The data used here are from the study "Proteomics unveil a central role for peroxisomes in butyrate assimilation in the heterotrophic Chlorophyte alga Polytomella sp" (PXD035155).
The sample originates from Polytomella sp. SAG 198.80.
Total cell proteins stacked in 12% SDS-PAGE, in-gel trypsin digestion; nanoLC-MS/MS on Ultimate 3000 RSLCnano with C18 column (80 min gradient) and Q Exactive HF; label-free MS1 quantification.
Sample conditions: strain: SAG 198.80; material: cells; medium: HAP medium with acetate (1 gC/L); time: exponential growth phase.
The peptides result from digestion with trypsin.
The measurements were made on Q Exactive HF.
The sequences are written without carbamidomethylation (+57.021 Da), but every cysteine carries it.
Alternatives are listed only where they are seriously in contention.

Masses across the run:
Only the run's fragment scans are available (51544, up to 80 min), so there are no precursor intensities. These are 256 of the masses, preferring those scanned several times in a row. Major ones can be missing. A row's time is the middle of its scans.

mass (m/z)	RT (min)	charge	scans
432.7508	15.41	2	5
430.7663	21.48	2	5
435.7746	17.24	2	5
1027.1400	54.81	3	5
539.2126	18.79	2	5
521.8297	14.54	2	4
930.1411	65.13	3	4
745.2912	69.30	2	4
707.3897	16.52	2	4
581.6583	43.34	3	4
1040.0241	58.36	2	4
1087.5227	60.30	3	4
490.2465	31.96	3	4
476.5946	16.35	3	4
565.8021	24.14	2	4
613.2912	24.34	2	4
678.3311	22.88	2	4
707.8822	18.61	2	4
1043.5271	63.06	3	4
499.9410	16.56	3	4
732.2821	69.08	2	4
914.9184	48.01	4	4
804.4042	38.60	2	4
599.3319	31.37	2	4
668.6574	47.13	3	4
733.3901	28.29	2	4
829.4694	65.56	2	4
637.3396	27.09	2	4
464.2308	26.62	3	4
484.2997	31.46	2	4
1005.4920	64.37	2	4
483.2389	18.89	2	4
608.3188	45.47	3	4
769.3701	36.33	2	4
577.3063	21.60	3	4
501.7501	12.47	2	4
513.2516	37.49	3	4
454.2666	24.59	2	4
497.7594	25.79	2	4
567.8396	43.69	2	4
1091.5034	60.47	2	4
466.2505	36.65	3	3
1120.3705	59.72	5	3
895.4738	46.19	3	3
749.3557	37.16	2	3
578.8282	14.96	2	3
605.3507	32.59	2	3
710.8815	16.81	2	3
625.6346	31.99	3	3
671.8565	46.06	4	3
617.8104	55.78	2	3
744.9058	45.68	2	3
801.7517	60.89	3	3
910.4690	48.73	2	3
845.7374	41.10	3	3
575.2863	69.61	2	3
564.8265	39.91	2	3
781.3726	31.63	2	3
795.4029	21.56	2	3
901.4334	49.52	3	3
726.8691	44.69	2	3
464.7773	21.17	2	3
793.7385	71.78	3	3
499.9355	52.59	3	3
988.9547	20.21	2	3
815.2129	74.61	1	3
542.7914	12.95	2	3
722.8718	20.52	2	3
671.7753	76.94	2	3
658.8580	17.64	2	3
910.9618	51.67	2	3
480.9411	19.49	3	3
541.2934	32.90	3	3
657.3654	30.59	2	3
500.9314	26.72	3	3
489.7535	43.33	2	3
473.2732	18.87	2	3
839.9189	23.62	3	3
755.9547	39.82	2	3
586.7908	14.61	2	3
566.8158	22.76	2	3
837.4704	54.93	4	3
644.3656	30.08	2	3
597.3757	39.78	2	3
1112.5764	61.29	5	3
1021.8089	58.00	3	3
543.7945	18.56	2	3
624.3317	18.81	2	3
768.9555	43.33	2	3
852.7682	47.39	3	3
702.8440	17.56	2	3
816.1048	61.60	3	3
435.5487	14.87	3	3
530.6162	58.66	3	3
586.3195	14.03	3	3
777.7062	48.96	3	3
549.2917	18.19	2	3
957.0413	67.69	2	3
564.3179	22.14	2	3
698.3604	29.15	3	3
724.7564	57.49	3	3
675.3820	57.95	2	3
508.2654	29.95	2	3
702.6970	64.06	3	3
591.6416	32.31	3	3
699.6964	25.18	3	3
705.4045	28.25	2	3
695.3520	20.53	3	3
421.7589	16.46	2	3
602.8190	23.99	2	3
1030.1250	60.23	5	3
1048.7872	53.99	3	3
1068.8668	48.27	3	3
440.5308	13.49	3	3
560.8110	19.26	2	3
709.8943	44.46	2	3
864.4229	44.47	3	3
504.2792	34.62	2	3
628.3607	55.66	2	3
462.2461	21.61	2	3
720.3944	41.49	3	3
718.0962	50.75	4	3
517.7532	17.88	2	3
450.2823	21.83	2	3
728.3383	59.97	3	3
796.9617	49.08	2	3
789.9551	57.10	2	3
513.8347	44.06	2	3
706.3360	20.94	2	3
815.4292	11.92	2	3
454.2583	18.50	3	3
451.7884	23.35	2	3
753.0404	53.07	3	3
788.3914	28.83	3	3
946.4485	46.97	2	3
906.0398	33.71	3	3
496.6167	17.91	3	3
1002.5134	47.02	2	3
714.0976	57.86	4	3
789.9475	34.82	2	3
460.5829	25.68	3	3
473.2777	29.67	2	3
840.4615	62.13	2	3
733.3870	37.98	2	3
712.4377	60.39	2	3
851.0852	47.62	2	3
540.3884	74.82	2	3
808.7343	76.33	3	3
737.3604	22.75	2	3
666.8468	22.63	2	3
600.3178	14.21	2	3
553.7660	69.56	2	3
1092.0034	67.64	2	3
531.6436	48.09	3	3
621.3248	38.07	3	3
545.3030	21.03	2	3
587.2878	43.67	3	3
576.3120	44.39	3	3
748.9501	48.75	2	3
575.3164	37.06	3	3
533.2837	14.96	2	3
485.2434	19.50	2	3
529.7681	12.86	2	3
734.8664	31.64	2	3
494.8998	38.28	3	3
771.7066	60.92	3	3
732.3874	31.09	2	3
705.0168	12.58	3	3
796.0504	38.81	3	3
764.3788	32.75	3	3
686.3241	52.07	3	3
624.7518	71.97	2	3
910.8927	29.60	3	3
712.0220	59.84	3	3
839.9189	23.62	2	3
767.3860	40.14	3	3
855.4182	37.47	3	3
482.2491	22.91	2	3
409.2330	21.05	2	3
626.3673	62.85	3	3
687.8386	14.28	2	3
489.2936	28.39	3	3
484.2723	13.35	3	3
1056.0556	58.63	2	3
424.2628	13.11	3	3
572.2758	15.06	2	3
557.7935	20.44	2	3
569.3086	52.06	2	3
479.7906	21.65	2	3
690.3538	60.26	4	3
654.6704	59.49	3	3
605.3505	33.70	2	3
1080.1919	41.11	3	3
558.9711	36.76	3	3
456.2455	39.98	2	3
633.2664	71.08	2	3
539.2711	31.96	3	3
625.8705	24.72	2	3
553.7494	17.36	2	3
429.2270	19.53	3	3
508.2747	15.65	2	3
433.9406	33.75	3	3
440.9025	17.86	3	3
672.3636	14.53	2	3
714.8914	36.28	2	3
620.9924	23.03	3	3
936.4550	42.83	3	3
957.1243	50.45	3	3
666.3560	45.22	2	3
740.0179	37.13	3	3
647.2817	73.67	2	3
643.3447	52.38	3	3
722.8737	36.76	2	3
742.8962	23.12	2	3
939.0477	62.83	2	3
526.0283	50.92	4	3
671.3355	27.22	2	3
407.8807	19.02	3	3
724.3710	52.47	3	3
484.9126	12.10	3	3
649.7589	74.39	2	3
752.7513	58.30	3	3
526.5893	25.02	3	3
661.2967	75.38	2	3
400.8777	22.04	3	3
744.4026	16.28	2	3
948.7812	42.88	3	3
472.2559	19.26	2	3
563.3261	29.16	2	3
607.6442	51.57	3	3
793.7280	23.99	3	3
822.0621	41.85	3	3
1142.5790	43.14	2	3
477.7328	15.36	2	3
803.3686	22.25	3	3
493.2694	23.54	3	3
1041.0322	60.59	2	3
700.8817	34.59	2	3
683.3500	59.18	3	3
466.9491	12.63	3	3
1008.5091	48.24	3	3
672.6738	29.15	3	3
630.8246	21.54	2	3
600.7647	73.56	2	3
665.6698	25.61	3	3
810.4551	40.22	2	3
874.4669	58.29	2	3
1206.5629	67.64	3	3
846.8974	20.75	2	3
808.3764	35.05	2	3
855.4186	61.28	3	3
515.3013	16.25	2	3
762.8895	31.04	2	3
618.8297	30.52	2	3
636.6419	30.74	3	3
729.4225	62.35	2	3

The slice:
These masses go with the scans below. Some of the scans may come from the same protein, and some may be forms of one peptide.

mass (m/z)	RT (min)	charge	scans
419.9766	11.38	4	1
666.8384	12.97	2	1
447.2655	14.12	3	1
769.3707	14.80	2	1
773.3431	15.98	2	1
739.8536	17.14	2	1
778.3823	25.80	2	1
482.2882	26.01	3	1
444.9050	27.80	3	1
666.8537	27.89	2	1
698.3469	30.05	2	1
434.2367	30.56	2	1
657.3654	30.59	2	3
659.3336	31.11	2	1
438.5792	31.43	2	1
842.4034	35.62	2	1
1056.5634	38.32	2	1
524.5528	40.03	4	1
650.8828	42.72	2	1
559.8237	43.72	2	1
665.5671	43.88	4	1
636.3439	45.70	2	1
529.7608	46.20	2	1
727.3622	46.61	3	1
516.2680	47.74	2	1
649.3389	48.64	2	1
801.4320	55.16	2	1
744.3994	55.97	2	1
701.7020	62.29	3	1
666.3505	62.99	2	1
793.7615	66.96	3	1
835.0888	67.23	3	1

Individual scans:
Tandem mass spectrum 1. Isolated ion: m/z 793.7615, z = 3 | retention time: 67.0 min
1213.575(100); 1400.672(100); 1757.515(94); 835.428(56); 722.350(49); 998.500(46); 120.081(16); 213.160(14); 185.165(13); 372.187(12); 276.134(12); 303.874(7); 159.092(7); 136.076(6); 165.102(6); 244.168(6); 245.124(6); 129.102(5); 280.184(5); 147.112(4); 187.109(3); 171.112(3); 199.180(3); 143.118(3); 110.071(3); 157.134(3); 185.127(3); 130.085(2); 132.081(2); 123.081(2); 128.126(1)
Peptide call: VLASNVVALLWNTYISYTSHK (probable, 90%)
Protein: Uncharacterized protein (PPAR00522_LOCUS17208, A0A7S0VKF2, Polytomella parva)
Annotation: imm H = 110.071, y1-H2O = 129.102, y1-NH3 = 130.085, imm Y = 136.076, int VA-CO = 143.118, y1 = 147.112, int LA-CO = 157.134, imm W = 159.092, int VA = 171.112, int LA = 185.127, a2 = 185.165, b2 = 213.160, int ASNV = 372.187, y6 = 722.350, y7 = 835.428, y8 = 998.500, y10 = 1213.575

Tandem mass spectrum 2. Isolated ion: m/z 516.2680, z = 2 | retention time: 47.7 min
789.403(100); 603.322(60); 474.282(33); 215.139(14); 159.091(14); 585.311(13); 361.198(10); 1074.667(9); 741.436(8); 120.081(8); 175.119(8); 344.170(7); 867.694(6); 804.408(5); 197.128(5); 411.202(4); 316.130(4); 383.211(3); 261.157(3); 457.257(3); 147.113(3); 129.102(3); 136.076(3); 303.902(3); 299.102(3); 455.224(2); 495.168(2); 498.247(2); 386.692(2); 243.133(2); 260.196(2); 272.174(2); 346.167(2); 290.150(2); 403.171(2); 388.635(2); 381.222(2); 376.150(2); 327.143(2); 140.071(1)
Peptide call: ELWELWR (secure, 99%)
Protein: NIPSNAP domain-containing protein (PPAR00522_LOCUS12547, A0A6U0WDE2, Polytomella parva)
Annotation: imm W = 159.091, y1 = 175.119, a2 = 215.139, b2 = 243.133, int WE = 316.130, y2-NH3 = 344.170, y2 = 361.198, y5-NH3^2 = 386.692, b3-H2O = 411.202, y3-NH3 = 457.257, y3 = 474.282, y4-H2O = 585.311, y4 = 603.322, y5 = 789.403

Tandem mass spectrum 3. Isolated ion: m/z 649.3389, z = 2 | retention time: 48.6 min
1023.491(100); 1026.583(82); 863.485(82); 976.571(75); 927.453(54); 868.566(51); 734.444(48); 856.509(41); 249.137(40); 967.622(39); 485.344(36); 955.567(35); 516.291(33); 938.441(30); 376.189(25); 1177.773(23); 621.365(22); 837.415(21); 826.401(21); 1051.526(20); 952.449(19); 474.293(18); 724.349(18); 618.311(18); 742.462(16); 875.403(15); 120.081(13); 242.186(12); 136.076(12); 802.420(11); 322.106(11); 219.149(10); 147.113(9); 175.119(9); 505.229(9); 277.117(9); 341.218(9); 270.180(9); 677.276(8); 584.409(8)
Peptide call: VTAVHNGSRGSGR (outside chance, 35%) or M[+15.9949]SSILDSSSVKK (outside chance, 5%) or anything else (uncertain, 60%)
Annotation for the first candidate: y1 = 175.119, y4 = 376.189, y9 = 927.453

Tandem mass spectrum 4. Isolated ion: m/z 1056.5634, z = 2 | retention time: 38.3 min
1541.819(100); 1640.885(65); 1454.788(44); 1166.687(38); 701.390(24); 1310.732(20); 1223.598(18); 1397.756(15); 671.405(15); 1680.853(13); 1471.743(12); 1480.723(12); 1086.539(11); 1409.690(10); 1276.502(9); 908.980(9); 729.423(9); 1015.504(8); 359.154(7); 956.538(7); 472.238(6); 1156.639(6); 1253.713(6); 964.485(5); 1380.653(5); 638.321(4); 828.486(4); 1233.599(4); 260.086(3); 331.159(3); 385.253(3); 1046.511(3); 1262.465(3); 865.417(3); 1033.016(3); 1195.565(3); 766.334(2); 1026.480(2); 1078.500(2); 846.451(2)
Peptide call: SGDVIVSGSGSPIQVGSSLPIR (secure, 99%)
Protein: Ribosomal protein L2 C-terminal domain-containing protein (PPAR00522_LOCUS12827, A0A7S0V433, Polytomella parva)
Annotation: b3 = 260.086, a4 = 331.159, b4 = 359.154, y3 = 385.253, b5 = 472.238, y7 = 729.423, y8 = 828.486, y9 = 956.538, y11 = 1166.687, y12 = 1253.713, y13 = 1310.732, y14 = 1397.756, y15 = 1454.788, y16 = 1541.819, y17 = 1640.885

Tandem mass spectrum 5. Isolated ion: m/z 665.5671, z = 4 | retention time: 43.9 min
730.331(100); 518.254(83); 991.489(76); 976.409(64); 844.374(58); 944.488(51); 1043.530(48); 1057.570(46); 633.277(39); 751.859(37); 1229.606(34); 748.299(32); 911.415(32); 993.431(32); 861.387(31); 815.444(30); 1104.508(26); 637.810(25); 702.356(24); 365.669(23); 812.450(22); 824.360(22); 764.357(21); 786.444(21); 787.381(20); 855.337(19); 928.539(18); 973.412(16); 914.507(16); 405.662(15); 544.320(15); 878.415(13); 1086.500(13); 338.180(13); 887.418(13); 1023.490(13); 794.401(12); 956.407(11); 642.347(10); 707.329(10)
Peptide call: HAYFNDLDKVAIDALENPDVRDE (secure, 99%)
Protein: cyclin-dependent kinase (PPAR00522_LOCUS17380, A0A7S0YKV0, Polytomella parva)
Annotation: y6^2 = 365.669, y4 = 518.254, b5 = 633.277, b11^2 = 637.810, y6 = 730.331, b6 = 748.299, b13^2 = 751.859, b14^2 = 787.381, y7 = 844.374, b7 = 861.387, y8 = 973.412, b8 = 976.409, y9 = 1086.500, b9 = 1104.508

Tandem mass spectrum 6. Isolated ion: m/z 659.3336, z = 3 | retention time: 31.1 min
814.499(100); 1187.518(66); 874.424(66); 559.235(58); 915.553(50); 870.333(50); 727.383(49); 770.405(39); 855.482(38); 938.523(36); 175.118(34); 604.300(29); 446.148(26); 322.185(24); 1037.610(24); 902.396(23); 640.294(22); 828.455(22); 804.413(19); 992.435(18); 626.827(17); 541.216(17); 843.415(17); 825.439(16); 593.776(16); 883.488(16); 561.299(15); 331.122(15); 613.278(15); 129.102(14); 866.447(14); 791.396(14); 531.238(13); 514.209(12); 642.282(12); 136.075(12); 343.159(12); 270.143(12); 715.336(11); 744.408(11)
Peptide call: QVDFGRTDLDGLPGTVER isolated at M+1 (favoured, 80%) or anything else (outside chance, 20%)
Protein: Ribosomal protein L2 C-terminal domain-containing protein (PPAR00522_LOCUS12827, A0A7S0V433, Polytomella parva), if the peptide is right
Annotation: y1 = 175.118, b3 = 343.159, y5 = 561.299, b11-H2O^2 = 593.776, b7 = 804.413, y8 = 828.455, y16^2 = 874.424, b8-NH3 = 902.396, b11-NH3 = 1187.518

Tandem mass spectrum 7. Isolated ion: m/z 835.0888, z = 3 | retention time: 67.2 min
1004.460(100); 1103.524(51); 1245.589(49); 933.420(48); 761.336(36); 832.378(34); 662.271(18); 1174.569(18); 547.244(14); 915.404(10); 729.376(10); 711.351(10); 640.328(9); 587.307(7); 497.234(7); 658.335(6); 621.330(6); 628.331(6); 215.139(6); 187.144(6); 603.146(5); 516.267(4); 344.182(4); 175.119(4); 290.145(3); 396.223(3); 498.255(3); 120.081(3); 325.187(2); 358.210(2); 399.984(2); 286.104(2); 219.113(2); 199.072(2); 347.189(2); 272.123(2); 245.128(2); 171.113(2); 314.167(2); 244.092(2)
Peptide call: TLETAAAALSESIAAVATAVDQEDR (secure, 99%)
Protein: Uncharacterized protein (PPAR00522_LOCUS7042, A0A7S0UW31, Polytomella parva)
Annotation: int AV = 171.113, y1 = 175.119, a2 = 187.144, b2 = 215.139, int DQ = 244.092, y2 = 290.145, b3 = 344.182, b5-H2O = 498.255, b5 = 516.267, y4 = 547.244, b6 = 587.307, b7-H2O = 640.328, b7 = 658.335, y5 = 662.271, b8 = 729.376, y6 = 761.336, y7 = 832.378, y8-H2O = 915.404, y8 = 933.420, y9 = 1004.460, y10 = 1103.524, y11 = 1174.569, y12 = 1245.589

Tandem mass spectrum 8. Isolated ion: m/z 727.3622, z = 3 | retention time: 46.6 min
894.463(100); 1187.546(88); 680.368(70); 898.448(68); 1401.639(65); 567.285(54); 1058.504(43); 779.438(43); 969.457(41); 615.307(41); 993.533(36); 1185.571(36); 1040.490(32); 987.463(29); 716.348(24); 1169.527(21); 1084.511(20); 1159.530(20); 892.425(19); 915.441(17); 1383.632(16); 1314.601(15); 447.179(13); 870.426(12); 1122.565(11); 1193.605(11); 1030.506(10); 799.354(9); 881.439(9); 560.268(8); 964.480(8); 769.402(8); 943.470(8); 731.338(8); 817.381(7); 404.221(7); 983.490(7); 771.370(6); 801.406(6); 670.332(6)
Peptide call: ESSDLREVAAEVDVLYQTR (secure, 99%)
Protein: aspartate carbamoyltransferase (PPAR00522_LOCUS6711, A0A7S0YB25, Polytomella parva)
Annotation: y3 = 404.221, y4 = 567.285, y5 = 680.368, y6 = 779.438, b7-H2O = 799.354, y7 = 894.463, b9-H2O = 969.457, b9 = 987.463, y8 = 993.533, a10 = 1030.506, b10-H2O = 1040.490, b10 = 1058.504, y9 = 1122.565, b11-H2O = 1169.527, b11 = 1187.546, y10 = 1193.605, b13-H2O = 1383.632, b13 = 1401.639

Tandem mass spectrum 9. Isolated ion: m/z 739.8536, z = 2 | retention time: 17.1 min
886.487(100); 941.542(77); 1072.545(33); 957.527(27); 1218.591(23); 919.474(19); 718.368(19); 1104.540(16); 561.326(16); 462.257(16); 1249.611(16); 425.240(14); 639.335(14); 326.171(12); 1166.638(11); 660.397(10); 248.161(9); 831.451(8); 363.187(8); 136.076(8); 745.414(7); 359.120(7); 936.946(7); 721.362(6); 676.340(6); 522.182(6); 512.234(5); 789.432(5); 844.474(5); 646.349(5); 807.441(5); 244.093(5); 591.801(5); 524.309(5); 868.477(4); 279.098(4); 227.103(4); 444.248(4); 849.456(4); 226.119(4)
Peptide call: YDQDAPEVVVDTK (secure, 99%)
Protein: Uncharacterized protein (PPAR00522_LOCUS2687, A0A7S0YAU0, Polytomella parva)
Annotation: imm Y = 136.076, int PE = 227.103, int DQ = 244.093, y2 = 248.161, b2 = 279.098, int PEV = 326.171, int DQD = 359.120, y3 = 363.187, int PEVV = 425.240, y4-H2O = 444.248, y4 = 462.257, b4 = 522.182, int PEVVV = 524.309, y5 = 561.326, y11-H2O^2 = 591.801, int PEVVVD = 639.335, y6 = 660.397, y7 = 789.432, y8-H2O = 868.477, y8 = 886.487, y9 = 957.527, y10 = 1072.545

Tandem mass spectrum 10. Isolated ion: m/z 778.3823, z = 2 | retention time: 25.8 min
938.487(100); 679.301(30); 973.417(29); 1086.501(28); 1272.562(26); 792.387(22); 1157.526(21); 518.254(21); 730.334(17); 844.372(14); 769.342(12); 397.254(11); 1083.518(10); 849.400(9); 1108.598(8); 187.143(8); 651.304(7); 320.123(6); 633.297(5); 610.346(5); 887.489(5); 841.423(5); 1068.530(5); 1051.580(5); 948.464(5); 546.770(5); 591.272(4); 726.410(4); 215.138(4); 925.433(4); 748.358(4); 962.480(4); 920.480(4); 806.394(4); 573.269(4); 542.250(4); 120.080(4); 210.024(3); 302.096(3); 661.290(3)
Compared with scan 5, the neutral mass is about 1103.49 Da lighter. Shared peaks include that scan's y4, y6, y7, y8 and y9.
Peptide call: VAIDALENPDVRDE (secure, 99%)
Protein: cyclin-dependent kinase (PPAR00522_LOCUS17380, A0A7S0YKV0, Polytomella parva)
Annotation: y4 = 518.254, y6 = 730.334, y7 = 844.372, y8 = 973.417, y9 = 1086.501, y10 = 1157.526, y11 = 1272.562

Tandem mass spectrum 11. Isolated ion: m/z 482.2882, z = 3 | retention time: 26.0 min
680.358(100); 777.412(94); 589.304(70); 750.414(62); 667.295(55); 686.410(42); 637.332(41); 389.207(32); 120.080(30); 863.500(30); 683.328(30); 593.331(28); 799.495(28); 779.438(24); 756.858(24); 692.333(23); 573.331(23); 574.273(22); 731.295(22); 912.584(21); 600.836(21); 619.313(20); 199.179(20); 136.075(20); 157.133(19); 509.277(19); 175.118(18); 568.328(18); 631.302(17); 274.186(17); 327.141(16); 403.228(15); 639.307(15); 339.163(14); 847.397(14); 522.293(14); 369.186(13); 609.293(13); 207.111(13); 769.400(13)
Peptide call: LLQNLLIQSM[+15.9949]KK (probable, 90%)
Protein: Uncharacterized protein (PPAR00522_LOCUS2687, A0A7S0YAU0, Polytomella parva)
Annotation: a2 = 199.179, y4 = 509.277, y5-CH4SO = 573.331, y10-H2O^2 = 600.836, y5-H2O = 619.313, y5 = 637.332, y6 = 750.414, y7 = 863.500, y8-CH4SO = 912.584

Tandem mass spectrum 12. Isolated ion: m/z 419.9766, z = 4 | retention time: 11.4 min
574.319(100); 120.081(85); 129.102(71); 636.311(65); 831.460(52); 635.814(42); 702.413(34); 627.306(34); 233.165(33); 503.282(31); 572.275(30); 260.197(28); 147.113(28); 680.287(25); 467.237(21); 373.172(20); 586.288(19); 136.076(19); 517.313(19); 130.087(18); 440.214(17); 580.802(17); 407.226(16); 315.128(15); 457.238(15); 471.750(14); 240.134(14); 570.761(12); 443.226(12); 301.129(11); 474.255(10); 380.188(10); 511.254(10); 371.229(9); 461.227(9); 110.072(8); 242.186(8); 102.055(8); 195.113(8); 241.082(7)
Peptide call: FIKQEAEEKANEIK (secure, 99%)
Protein: Uncharacterized protein (PPAR00522_LOCUS2687, A0A7S0YAU0, Polytomella parva)
Annotation: imm E = 102.055, imm F = 120.081, y1-H2O = 129.102, y1-NH3 = 130.087, y1 = 147.113, a2 = 233.165, y2-H2O = 242.186, y2 = 260.197, int ANE = 315.128, y3-H2O = 371.229, y7-H2O^2 = 407.226, int EKAN = 443.226, int KQEA = 457.238, y8-H2O^2 = 471.750, y4 = 503.282, b4 = 517.313, y10-NH3^2 = 572.275, y5 = 574.319, b11-NH3^2 = 636.311, y6 = 702.413, y7 = 831.460

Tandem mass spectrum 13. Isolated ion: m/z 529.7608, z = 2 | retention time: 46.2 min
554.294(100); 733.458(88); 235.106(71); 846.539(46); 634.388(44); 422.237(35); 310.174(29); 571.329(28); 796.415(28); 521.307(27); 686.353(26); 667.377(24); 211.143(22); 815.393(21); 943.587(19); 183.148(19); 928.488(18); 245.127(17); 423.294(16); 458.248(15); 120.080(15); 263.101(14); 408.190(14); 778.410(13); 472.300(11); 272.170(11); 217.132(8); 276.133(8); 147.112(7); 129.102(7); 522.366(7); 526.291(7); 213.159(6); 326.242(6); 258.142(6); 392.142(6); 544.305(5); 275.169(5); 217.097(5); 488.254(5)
Peptide call: DFELPFYK (secure, 99%)
Protein: Ribosomal protein L2 C-terminal domain-containing protein (PPAR00522_LOCUS12827, A0A7S0V433, Polytomella parva)
Annotation: imm F = 120.080, y1-H2O = 129.102, y1 = 147.112, a2 = 235.106, b2 = 263.101, y2 = 310.174, b3 = 392.142, int PFY = 408.190, y4 = 554.294, y5 = 667.377, y6-H2O = 778.410, y6 = 796.415

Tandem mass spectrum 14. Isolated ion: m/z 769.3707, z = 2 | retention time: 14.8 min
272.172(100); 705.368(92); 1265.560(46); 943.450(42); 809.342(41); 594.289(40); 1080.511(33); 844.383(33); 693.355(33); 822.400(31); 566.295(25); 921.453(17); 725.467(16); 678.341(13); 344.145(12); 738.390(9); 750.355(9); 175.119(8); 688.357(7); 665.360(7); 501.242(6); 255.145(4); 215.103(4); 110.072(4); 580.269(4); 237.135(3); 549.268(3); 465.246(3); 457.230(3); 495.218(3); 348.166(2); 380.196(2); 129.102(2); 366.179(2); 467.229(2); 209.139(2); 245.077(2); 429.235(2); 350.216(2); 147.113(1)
Peptide call: VDEIHVEVDNDPR isolated at M+1 (secure, 99%)
Protein: aspartate carbamoyltransferase (PPAR00522_LOCUS6711, A0A7S0YB25, Polytomella parva)
Annotation: imm H = 110.072, y1 = 175.119, int HV-CO = 209.139, b2 = 215.103, int HV = 237.135, int DE = 245.077, y2-NH3 = 255.145, y2 = 272.172, b3 = 344.145, int HVE-H2O = 348.166, int IHV = 350.216, int HVE = 366.179, int EIH = 380.196, a4 = 429.235, b4 = 457.230, int HVEV = 465.246, int DEIH = 495.218, y4 = 501.242, a5 = 566.295, b5 = 594.289, a6 = 665.360, b6 = 693.355, b7 = 822.400, y7 = 844.383, y8 = 943.450, y9 = 1080.511, b11 = 1265.560

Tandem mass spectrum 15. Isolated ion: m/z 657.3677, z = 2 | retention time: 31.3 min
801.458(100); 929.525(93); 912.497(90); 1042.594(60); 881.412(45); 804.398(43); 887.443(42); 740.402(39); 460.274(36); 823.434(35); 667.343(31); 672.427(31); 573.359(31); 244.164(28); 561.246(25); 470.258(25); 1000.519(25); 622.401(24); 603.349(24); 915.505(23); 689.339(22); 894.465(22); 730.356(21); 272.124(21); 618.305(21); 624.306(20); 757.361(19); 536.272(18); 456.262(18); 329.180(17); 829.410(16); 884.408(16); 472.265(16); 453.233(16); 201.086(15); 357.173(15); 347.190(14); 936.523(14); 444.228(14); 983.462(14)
Peptide call: EAAIQEVIIEAK (secure, 99%)
Protein: Uncharacterized protein (PPAR00522_LOCUS2687, A0A7S0YAU0, Polytomella parva)
Annotation: b2 = 201.086, b3 = 272.124, y3-H2O = 329.180, y3 = 347.190, int QEV = 357.173, y8-H2O^2 = 456.262, y4 = 460.274, int IQEV = 470.258, y5 = 573.359, b6-H2O = 624.306, y6 = 672.427, y7 = 801.458, y8-NH3 = 912.497, y8 = 929.525, y9 = 1042.594

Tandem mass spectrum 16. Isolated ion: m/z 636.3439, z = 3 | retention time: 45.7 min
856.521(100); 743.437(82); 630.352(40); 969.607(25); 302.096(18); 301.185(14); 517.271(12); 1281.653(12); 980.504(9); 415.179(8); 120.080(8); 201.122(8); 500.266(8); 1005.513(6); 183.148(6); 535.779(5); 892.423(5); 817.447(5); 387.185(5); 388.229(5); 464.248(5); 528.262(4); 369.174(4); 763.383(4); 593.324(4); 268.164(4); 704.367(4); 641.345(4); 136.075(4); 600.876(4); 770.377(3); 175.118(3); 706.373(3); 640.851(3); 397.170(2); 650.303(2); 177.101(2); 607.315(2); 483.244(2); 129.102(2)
Peptide call: DIPIGMPIHNLELYPGK (probable, 90%)
Protein: Ribosomal protein L2 C-terminal domain-containing protein (PPAR00522_LOCUS12827, A0A7S0V433, Polytomella parva)
Annotation: y1-H2O = 129.102, imm Y = 136.075, a2 = 201.122, y3 = 301.185, y4 = 464.248, y9^2 = 535.779, y11^2 = 640.851, y6 = 706.373

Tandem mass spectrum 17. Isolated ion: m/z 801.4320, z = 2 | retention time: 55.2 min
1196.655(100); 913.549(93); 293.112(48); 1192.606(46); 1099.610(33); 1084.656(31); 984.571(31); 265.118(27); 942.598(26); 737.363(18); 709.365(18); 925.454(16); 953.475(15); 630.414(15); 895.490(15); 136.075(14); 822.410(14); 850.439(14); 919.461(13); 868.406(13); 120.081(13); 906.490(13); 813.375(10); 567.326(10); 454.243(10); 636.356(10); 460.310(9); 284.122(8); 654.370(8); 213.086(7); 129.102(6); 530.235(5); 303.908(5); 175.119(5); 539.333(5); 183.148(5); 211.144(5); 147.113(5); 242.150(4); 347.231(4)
Peptide call: YELPDAPWGIISIK (secure, 99%)
Protein: Flagellar associated protein (PPAR00522_LOCUS17436, A0A7S0YN34, Polytomella parva)
Annotation: y1-H2O = 129.102, imm Y = 136.075, y1 = 147.113, int LP-CO = 183.148, int LP = 211.144, int PD = 213.086, a2 = 265.118, int PDA = 284.122, b2 = 293.112, y3 = 347.231, int PWGI = 454.243, y4 = 460.310, int PWGII = 567.326, y6 = 630.414, y8 = 913.549, y9 = 984.571, y10 = 1099.610, y11 = 1196.655

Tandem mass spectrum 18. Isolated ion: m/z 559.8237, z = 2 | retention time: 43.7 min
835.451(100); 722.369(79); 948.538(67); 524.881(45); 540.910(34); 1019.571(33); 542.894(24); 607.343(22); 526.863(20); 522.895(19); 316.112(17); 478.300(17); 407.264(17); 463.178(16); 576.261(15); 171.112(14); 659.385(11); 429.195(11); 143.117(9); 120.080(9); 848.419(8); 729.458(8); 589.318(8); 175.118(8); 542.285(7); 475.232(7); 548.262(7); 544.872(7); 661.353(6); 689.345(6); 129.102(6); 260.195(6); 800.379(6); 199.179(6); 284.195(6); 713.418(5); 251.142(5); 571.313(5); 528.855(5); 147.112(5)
Peptide call: VALLDEAFLK (secure, 99%)
Protein: Protein kinase domain-containing protein (PPAR00522_LOCUS5704, A0A7S0UQW8, Polytomella parva)
Annotation: imm F = 120.080, y1-H2O = 129.102, a2 = 143.117, y1 = 147.112, b2 = 171.112, y2 = 260.195, b3 = 284.195, int DEA = 316.112, y3 = 407.264, int LDEA = 429.195, int DEAF = 463.178, y4 = 478.300, y5 = 607.343, y6 = 722.369, y7 = 835.451, y8 = 948.538, y9 = 1019.571

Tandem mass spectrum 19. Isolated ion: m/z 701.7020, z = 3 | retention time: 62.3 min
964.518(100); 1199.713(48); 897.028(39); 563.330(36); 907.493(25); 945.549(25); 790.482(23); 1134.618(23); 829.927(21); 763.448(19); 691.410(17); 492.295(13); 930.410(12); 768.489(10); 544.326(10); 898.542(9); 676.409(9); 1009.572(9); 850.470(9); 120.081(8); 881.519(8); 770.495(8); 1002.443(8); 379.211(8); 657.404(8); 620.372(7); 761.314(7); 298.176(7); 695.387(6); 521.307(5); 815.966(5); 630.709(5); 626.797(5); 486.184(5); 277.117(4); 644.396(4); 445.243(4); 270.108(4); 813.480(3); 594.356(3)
Peptide call: TPVFPGDSEFQQLLHIFK (probable, 90%)
Protein: cyclin-dependent kinase (PPAR00522_LOCUS17380, A0A7S0YKV0, Polytomella parva)
Annotation: imm F = 120.081, b3 = 298.176, b4 = 445.243, y4 = 544.326, y5 = 657.404, y11^2 = 695.387, y6 = 770.495, y14^2 = 829.927, y7-NH3 = 881.519, y7 = 898.542, b9 = 930.410, y8-NH3 = 1009.572
Apparently also in the isolation window: GLFESITGYGLGGSSIALFGR/3 at m/z 701.37, with y5 = 563.330, y6 = 676.409, y7 = 763.448, y8 = 850.470, y9 = 907.493, y10 = 964.518, y12 = 1134.618

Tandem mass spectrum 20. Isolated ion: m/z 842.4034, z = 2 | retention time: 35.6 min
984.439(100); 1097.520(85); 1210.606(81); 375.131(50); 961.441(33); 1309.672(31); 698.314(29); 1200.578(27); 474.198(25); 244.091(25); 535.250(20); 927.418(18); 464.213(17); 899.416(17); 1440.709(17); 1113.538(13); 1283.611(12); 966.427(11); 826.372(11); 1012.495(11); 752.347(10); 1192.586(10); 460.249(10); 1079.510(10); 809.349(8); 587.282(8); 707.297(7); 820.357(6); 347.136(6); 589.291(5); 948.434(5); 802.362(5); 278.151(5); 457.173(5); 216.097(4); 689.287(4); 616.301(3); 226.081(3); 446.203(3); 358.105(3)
Peptide call: GYIM[+15.9949]STLFYEPSTR isolated at M+3 (probable, 90%)
Protein: aspartate carbamoyltransferase (PPAR00522_LOCUS6711, A0A7S0YB25, Polytomella parva)
Annotation: y4 = 460.249, y5 = 589.291, y6 = 752.347, y7 = 899.416, y8 = 1012.495, y9 = 1113.538, y10 = 1200.578, y11-CH4SO = 1283.611

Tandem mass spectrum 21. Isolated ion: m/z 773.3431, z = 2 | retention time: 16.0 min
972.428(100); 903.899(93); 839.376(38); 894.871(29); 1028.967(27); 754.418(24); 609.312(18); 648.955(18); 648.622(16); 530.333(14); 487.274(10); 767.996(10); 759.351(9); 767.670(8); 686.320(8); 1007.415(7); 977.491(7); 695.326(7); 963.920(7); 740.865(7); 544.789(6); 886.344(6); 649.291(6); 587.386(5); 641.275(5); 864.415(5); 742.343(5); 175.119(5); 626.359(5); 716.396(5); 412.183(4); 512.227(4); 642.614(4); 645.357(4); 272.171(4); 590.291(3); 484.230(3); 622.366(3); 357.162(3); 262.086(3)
Peptide call: no peptide assigned
Some peaks fit a peptide that may have been co-isolated: CTLHECQGDEDRTADELLR/3 at m/z 773.34, with y1 = 175.119, b2 = 262.086, b4 = 512.227, y4 = 530.333, b5 = 641.275, y5 = 645.357, y6 = 716.396

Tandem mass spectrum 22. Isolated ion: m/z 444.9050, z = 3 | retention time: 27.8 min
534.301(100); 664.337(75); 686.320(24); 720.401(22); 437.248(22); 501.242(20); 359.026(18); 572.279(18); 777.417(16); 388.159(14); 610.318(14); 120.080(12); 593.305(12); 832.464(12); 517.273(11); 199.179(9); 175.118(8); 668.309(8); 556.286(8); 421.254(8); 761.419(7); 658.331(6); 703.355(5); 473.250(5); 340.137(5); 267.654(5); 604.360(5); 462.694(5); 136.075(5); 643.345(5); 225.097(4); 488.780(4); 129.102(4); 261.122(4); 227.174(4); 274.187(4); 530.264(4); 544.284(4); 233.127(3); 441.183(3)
Peptide call: HSYLANLPYVR (secure, 99%)
Protein: Uncharacterized protein (PPAR00522_LOCUS2687, A0A7S0YAU0, Polytomella parva)
Annotation: imm Y = 136.075, y1 = 175.118, b2 = 225.097, int PY-CO = 233.127, int PY = 261.122, y4^2 = 267.654, y2 = 274.187, b3 = 388.159, y3 = 437.248, a4 = 473.250, b4 = 501.242, y4-NH3 = 517.273, b9^2 = 530.264, y4 = 534.301, a5 = 544.284, b5 = 572.279, a6 = 658.331, b6-H2O = 668.309, b6 = 686.320, y6 = 761.419, y7 = 832.464

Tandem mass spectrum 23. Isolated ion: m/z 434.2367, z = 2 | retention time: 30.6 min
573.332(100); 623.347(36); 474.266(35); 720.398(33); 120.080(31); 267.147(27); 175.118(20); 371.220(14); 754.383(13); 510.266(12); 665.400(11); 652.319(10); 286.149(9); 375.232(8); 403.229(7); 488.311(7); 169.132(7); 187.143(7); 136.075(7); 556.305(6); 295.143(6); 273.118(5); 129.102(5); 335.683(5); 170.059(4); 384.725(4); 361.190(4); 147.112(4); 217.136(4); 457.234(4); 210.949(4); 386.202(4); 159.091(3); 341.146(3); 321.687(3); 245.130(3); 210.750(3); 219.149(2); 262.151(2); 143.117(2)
Peptide call: FFVALDR (secure, 99%)
Protein: Uncharacterized protein (PPAR00522_LOCUS15548, A0A7S0VAD5, Polytomella parva)
Annotation: imm F = 120.080, y1 = 175.118, a2 = 267.147, y2-NH3 = 273.118, b2 = 295.143, y3-NH3 = 386.202, y3 = 403.229, y4-NH3 = 457.234, y4 = 474.266, y5-NH3 = 556.305, y5 = 573.332, y6 = 720.398

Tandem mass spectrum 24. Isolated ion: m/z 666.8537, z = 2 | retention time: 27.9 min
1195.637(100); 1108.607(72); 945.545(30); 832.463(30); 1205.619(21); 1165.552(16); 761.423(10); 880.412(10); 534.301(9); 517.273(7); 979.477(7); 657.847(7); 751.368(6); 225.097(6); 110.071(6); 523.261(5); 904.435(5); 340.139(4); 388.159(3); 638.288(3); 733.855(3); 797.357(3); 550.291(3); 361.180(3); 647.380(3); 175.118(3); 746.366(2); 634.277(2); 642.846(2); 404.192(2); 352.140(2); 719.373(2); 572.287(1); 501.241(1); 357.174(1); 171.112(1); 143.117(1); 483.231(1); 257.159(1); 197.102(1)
The same neutral mass as scan 22, in a different charge state and at about the same time. Shared peaks include scan 22's b2, b3, b4, y1, y4, y6 and y7.
Peptide call: HSYLANLPYVR (secure, 99%)
Protein: Uncharacterized protein (PPAR00522_LOCUS2687, A0A7S0YAU0, Polytomella parva)
Annotation: imm H = 110.071, y1 = 175.118, a2 = 197.102, b2 = 225.097, y2-NH3 = 257.159, b3 = 388.159, b4-H2O = 483.231, b4 = 501.241, y4-NH3 = 517.273, y4 = 534.301, y5 = 647.380, parent-H2O^2 = 657.847, y6 = 761.423, y7 = 832.463, y8 = 945.545, y9 = 1108.607, y10 = 1195.637

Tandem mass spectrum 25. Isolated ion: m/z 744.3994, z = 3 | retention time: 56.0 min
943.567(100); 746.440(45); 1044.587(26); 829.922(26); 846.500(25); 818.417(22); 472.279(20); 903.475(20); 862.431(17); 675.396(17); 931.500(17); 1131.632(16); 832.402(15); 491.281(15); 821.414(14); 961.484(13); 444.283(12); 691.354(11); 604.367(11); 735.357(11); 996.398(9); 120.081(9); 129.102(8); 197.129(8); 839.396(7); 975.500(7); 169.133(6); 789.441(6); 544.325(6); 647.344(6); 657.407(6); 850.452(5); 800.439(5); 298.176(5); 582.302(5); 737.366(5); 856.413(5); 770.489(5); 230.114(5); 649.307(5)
Compared with scan 19, the neutral mass is about 128.09 Da heavier. Shared peaks include scan 19's y4, y5, y6 and y14^2.
Peptide call: KTPVFPGDSEFQQLLHIFK (probable, 90%)
Protein: cyclin-dependent kinase (PPAR00522_LOCUS17380, A0A7S0YKV0, Polytomella parva)
Annotation: imm F = 120.081, y1-H2O = 129.102, y4 = 544.325, y5 = 657.407, y6 = 770.489, y14-NH3^2 = 821.414, y14^2 = 829.922, y15^2 = 903.475

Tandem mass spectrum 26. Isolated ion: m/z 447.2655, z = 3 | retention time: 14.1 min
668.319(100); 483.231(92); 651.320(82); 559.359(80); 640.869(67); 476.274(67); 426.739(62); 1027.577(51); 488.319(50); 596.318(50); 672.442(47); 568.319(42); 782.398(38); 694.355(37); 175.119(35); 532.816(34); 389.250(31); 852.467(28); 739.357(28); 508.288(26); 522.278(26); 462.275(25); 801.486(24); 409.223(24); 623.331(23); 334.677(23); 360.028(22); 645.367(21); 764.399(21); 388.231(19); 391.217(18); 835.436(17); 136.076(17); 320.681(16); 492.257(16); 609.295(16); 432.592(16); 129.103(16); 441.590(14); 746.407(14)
Peptide call: RRPEELAVLTR (secure, 99%)
Protein: Flagellar associated protein (PPAR00522_LOCUS17436, A0A7S0YN34, Polytomella parva)
Annotation: y1 = 175.119, b5^2 = 334.677, y3 = 389.250, b6^2 = 391.217, b7^2 = 426.739, parent-NH3^3 = 441.590, b8^2 = 476.274, y4 = 488.319, b4-NH3 = 522.278, b9^2 = 532.816, y5 = 559.359, b5-NH3 = 651.320, y6 = 672.442, b6-NH3 = 764.399, y7 = 801.486, b7-NH3 = 835.436, b7 = 852.467, y9 = 1027.577

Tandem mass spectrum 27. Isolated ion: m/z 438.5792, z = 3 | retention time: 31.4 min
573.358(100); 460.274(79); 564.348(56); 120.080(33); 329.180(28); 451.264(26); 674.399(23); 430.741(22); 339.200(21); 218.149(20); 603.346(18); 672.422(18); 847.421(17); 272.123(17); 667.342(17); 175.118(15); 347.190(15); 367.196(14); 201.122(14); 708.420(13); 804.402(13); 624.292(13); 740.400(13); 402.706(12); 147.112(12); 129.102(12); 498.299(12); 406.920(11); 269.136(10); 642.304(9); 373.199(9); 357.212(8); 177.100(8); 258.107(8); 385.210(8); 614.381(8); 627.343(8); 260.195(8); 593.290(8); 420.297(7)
The same neutral mass as scan 15, in a different charge state and at about the same time. Recurring here: that scan's b3, y3, y4, y5 and y6.
Peptide call: EAAIQEVIIEAK (secure, 99%)
Protein: Uncharacterized protein (PPAR00522_LOCUS2687, A0A7S0YAU0, Polytomella parva)
Annotation: y1-H2O = 129.102, y1 = 147.112, y2-NH3 = 201.122, y2 = 218.149, int QE = 258.107, b3 = 272.123, y3-H2O = 329.180, y3 = 347.190, a4 = 357.212, b4-H2O = 367.196, b4 = 385.210, y4 = 460.274, y5 = 573.358, b6-H2O = 624.292, b6 = 642.304, y6 = 672.422

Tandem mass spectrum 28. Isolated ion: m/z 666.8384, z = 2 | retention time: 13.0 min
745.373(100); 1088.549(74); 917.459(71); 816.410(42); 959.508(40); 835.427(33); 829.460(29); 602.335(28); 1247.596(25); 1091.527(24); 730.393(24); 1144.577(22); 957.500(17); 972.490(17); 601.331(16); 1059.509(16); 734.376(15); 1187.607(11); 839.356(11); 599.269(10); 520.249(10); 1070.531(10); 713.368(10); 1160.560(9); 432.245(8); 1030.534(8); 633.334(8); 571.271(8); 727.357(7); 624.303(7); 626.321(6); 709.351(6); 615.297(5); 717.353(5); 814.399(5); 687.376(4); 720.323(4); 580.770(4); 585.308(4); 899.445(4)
Peptide call: STGGLTAPTDEGVK (probable, 90%)
Protein: NIPSNAP domain-containing protein (PPAR00522_LOCUS12547, A0A6U0WDE2, Polytomella parva)
Annotation: y4 = 432.245, int PTDEGV = 599.269, y7-H2O = 727.357, y7 = 745.373, y8 = 816.410, y9-H2O = 899.445, y9 = 917.459, y10 = 1030.534, y11-NH3 = 1070.531, y12 = 1144.577

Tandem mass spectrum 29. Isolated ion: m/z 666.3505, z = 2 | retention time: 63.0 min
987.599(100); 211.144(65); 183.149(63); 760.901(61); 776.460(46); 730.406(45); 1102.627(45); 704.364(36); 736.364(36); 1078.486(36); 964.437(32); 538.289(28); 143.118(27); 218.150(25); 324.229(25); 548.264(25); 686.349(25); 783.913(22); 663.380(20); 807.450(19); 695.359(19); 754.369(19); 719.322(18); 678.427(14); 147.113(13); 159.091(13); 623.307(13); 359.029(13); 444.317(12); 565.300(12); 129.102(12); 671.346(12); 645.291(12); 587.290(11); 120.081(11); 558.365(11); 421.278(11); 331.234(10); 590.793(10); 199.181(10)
Peptide call: no confident match

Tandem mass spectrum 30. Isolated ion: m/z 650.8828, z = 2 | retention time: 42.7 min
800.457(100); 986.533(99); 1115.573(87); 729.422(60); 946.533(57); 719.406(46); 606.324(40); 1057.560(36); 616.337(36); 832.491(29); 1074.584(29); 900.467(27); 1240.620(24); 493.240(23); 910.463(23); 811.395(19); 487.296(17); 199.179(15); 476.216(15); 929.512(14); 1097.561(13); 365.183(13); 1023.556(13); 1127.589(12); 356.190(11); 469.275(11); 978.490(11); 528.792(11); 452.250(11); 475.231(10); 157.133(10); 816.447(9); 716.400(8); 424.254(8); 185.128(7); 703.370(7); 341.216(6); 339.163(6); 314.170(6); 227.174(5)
Against scan 11, the neutral mass is about 144.09 Da lighter. Shifted by that mass: scan 11's y4 to 365.183 (y3 here), y5 to 493.240 (y4 here), y6 to 606.324 (y5 here), y7 to 719.406 (y6 here).
Peptide call: LLQNLLIQSMK (secure, 99%)
Protein: Uncharacterized protein (PPAR00522_LOCUS2687, A0A7S0YAU0, Polytomella parva)
Annotation: a2 = 199.179, b2 = 227.174, int NLL = 341.216, int LQN = 356.190, y3 = 365.183, b4-NH3 = 452.250, b4 = 469.275, y4-H2O = 475.231, y4-NH3 = 476.216, y4 = 493.240, y9-H2O^2 = 528.792, y5 = 606.324, y6 = 719.406, y7 = 832.491, y8-NH3 = 929.512, y8 = 946.533, y9-NH3 = 1057.560, y9 = 1074.584
Apparently also in the isolation window: AIEWAIENVVR/2 at m/z 650.35, with b2 = 185.128, b3 = 314.170, y4 = 487.296, y5 = 616.337, y6 = 729.422, y7 = 800.457, y8 = 986.533, y9 = 1115.573

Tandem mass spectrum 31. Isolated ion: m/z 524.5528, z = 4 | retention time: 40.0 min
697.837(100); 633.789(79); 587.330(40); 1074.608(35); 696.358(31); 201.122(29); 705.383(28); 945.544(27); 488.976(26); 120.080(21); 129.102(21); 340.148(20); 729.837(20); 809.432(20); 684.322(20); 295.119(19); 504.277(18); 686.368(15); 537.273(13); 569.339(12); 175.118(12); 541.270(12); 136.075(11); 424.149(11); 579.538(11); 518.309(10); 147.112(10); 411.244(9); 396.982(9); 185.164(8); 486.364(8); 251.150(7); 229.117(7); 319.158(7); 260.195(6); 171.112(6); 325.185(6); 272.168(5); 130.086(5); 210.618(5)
Peptide call: DLKPQNLLVEDSKELIIK (probable, 90%)
Protein: cyclin-dependent kinase (PPAR00522_LOCUS17380, A0A7S0YKV0, Polytomella parva)
Annotation: y1-H2O = 129.102, y1-NH3 = 130.086, y1 = 147.112, a2 = 201.122, b2 = 229.117, y2 = 260.195, y4 = 486.364, b14^3 = 537.273, y10^2 = 587.330, b6 = 696.358, b7 = 809.432, y8 = 945.544, y9 = 1074.608

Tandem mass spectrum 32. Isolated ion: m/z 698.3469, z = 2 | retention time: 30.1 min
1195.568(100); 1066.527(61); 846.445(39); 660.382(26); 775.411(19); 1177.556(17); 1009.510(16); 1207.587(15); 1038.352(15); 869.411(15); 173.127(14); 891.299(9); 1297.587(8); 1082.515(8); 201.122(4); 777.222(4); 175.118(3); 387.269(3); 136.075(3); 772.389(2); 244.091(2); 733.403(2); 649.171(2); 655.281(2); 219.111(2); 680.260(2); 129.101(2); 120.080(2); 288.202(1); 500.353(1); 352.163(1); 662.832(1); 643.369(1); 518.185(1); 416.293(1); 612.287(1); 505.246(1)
Peptide call: TVEGYADCIVLR (secure, 99%)
Protein: aspartate carbamoyltransferase (PPAR00522_LOCUS6711, A0A7S0YB25, Polytomella parva)
Annotation: imm Y = 136.075, a2 = 173.127, y1 = 175.118, b2 = 201.122, y2 = 288.202, y3 = 387.269, y4 = 500.353, y5 = 660.382, y6 = 775.411, y7 = 846.445, y8 = 1009.510, y9 = 1066.527, y10-H2O = 1177.556, y10 = 1195.568

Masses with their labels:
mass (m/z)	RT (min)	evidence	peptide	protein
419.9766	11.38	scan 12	FIKQEAEEKANEIK	Uncharacterized protein (A0A7S0YAU0)
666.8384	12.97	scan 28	STGGLTAPTDEGVK	NIPSNAP domain-containing protein (A0A6U0WDE2)
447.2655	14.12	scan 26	RRPEELAVLTR	Flagellar associated protein (A0A7S0YN34)
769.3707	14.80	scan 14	VDEIHVEVDNDPR isolated at M+1	aspartate carbamoyltransferase (A0A7S0YB25)
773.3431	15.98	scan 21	unlabelled	-
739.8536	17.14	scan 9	YDQDAPEVVVDTK	Uncharacterized protein (A0A7S0YAU0)
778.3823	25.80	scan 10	VAIDALENPDVRDE	cyclin-dependent kinase (A0A7S0YKV0)
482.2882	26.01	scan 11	LLQNLLIQSM[+15.9949]KK	Uncharacterized protein (A0A7S0YAU0)
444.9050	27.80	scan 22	HSYLANLPYVR	Uncharacterized protein (A0A7S0YAU0)
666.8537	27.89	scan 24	HSYLANLPYVR	Uncharacterized protein (A0A7S0YAU0)
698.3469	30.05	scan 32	TVEGYADCIVLR	aspartate carbamoyltransferase (A0A7S0YB25)
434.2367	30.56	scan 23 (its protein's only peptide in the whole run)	FFVALDR	Uncharacterized protein (A0A7S0VAD5) (rests on one peptide)
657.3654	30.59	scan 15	EAAIQEVIIEAK	Uncharacterized protein (A0A7S0YAU0)
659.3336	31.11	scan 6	QVDFGRTDLDGLPGTVER isolated at M+1 (uncertain)	Ribosomal protein L2 C-terminal domain-containing protein (A0A7S0V433), if the peptide is right
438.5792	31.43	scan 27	EAAIQEVIIEAK	Uncharacterized protein (A0A7S0YAU0)
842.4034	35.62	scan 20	GYIM[+15.9949]STLFYEPSTR isolated at M+3	aspartate carbamoyltransferase (A0A7S0YB25)
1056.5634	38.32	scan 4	SGDVIVSGSGSPIQVGSSLPIR	Ribosomal protein L2 C-terminal domain-containing protein (A0A7S0V433)
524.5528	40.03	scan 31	DLKPQNLLVEDSKELIIK	cyclin-dependent kinase (A0A7S0YKV0)
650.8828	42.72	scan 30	LLQNLLIQSMK	Uncharacterized protein (A0A7S0YAU0)
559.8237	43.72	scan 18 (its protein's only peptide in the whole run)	VALLDEAFLK	Protein kinase domain-containing protein (A0A7S0UQW8) (rests on one peptide)
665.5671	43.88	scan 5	HAYFNDLDKVAIDALENPDVRDE	cyclin-dependent kinase (A0A7S0YKV0)
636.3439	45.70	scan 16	DIPIGMPIHNLELYPGK	Ribosomal protein L2 C-terminal domain-containing protein (A0A7S0V433)
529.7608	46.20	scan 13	DFELPFYK	Ribosomal protein L2 C-terminal domain-containing protein (A0A7S0V433)
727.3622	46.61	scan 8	ESSDLREVAAEVDVLYQTR	aspartate carbamoyltransferase (A0A7S0YB25)
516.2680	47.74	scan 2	ELWELWR	NIPSNAP domain-containing protein (A0A6U0WDE2)
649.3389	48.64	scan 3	VTAVHNGSRGSGR (only a guess)	-
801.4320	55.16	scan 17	YELPDAPWGIISIK	Flagellar associated protein (A0A7S0YN34)
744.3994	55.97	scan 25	KTPVFPGDSEFQQLLHIFK	cyclin-dependent kinase (A0A7S0YKV0)
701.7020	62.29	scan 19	TPVFPGDSEFQQLLHIFK	cyclin-dependent kinase (A0A7S0YKV0)
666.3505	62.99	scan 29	unlabelled	-
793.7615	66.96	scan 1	VLASNVVALLWNTYISYTSHK	Uncharacterized protein (A0A7S0VKF2)
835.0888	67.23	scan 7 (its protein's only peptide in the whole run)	TLETAAAALSESIAAVATAVDQEDR	Uncharacterized protein (A0A7S0UW31) (rests on one peptide)

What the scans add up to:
- Scans 2 and 28: 2 peptides of NIPSNAP domain-containing protein (PPAR00522_LOCUS12547, A0A6U0WDE2, Polytomella parva). These scans cover residues 226-232 and 248-261 of its 279 residues.
- Scans 4, 13 and 16: 3 peptides of Ribosomal protein L2 C-terminal domain-containing protein (PPAR00522_LOCUS12827, A0A7S0V433, Polytomella parva). These scans cover residues 171-178 and 188-226 of its 382 residues. Scan 6 may belong here too.
- Scans 5, 10, 19, 25 and 31: 5 peptides of cyclin-dependent kinase (PPAR00522_LOCUS17380, A0A7S0YKV0, Polytomella parva). These scans cover residues 135-152, 209-227 and 292-314 of its 314 residues.
- Scans 8, 14, 20 and 32: 4 peptides of aspartate carbamoyltransferase (PPAR00522_LOCUS6711, A0A7S0YB25, Polytomella parva). These scans cover residues 91-104, 144-155, 260-278 and 320-332 of its 368 residues.
- Scans 9, 11, 12, 15, 22, 24, 27 and 30: 6 peptides of Uncharacterized protein (PPAR00522_LOCUS2687, A0A7S0YAU0, Polytomella parva). These scans cover residues 16-29, 86-97, 113-124, 157-169 and 209-219 of its 226 residues.
- Scans 17 and 26: 2 peptides of Flagellar associated protein (PPAR00522_LOCUS17436, A0A7S0YN34, Polytomella parva). These scans cover residues 126-136 and 174-187 of its 245 residues.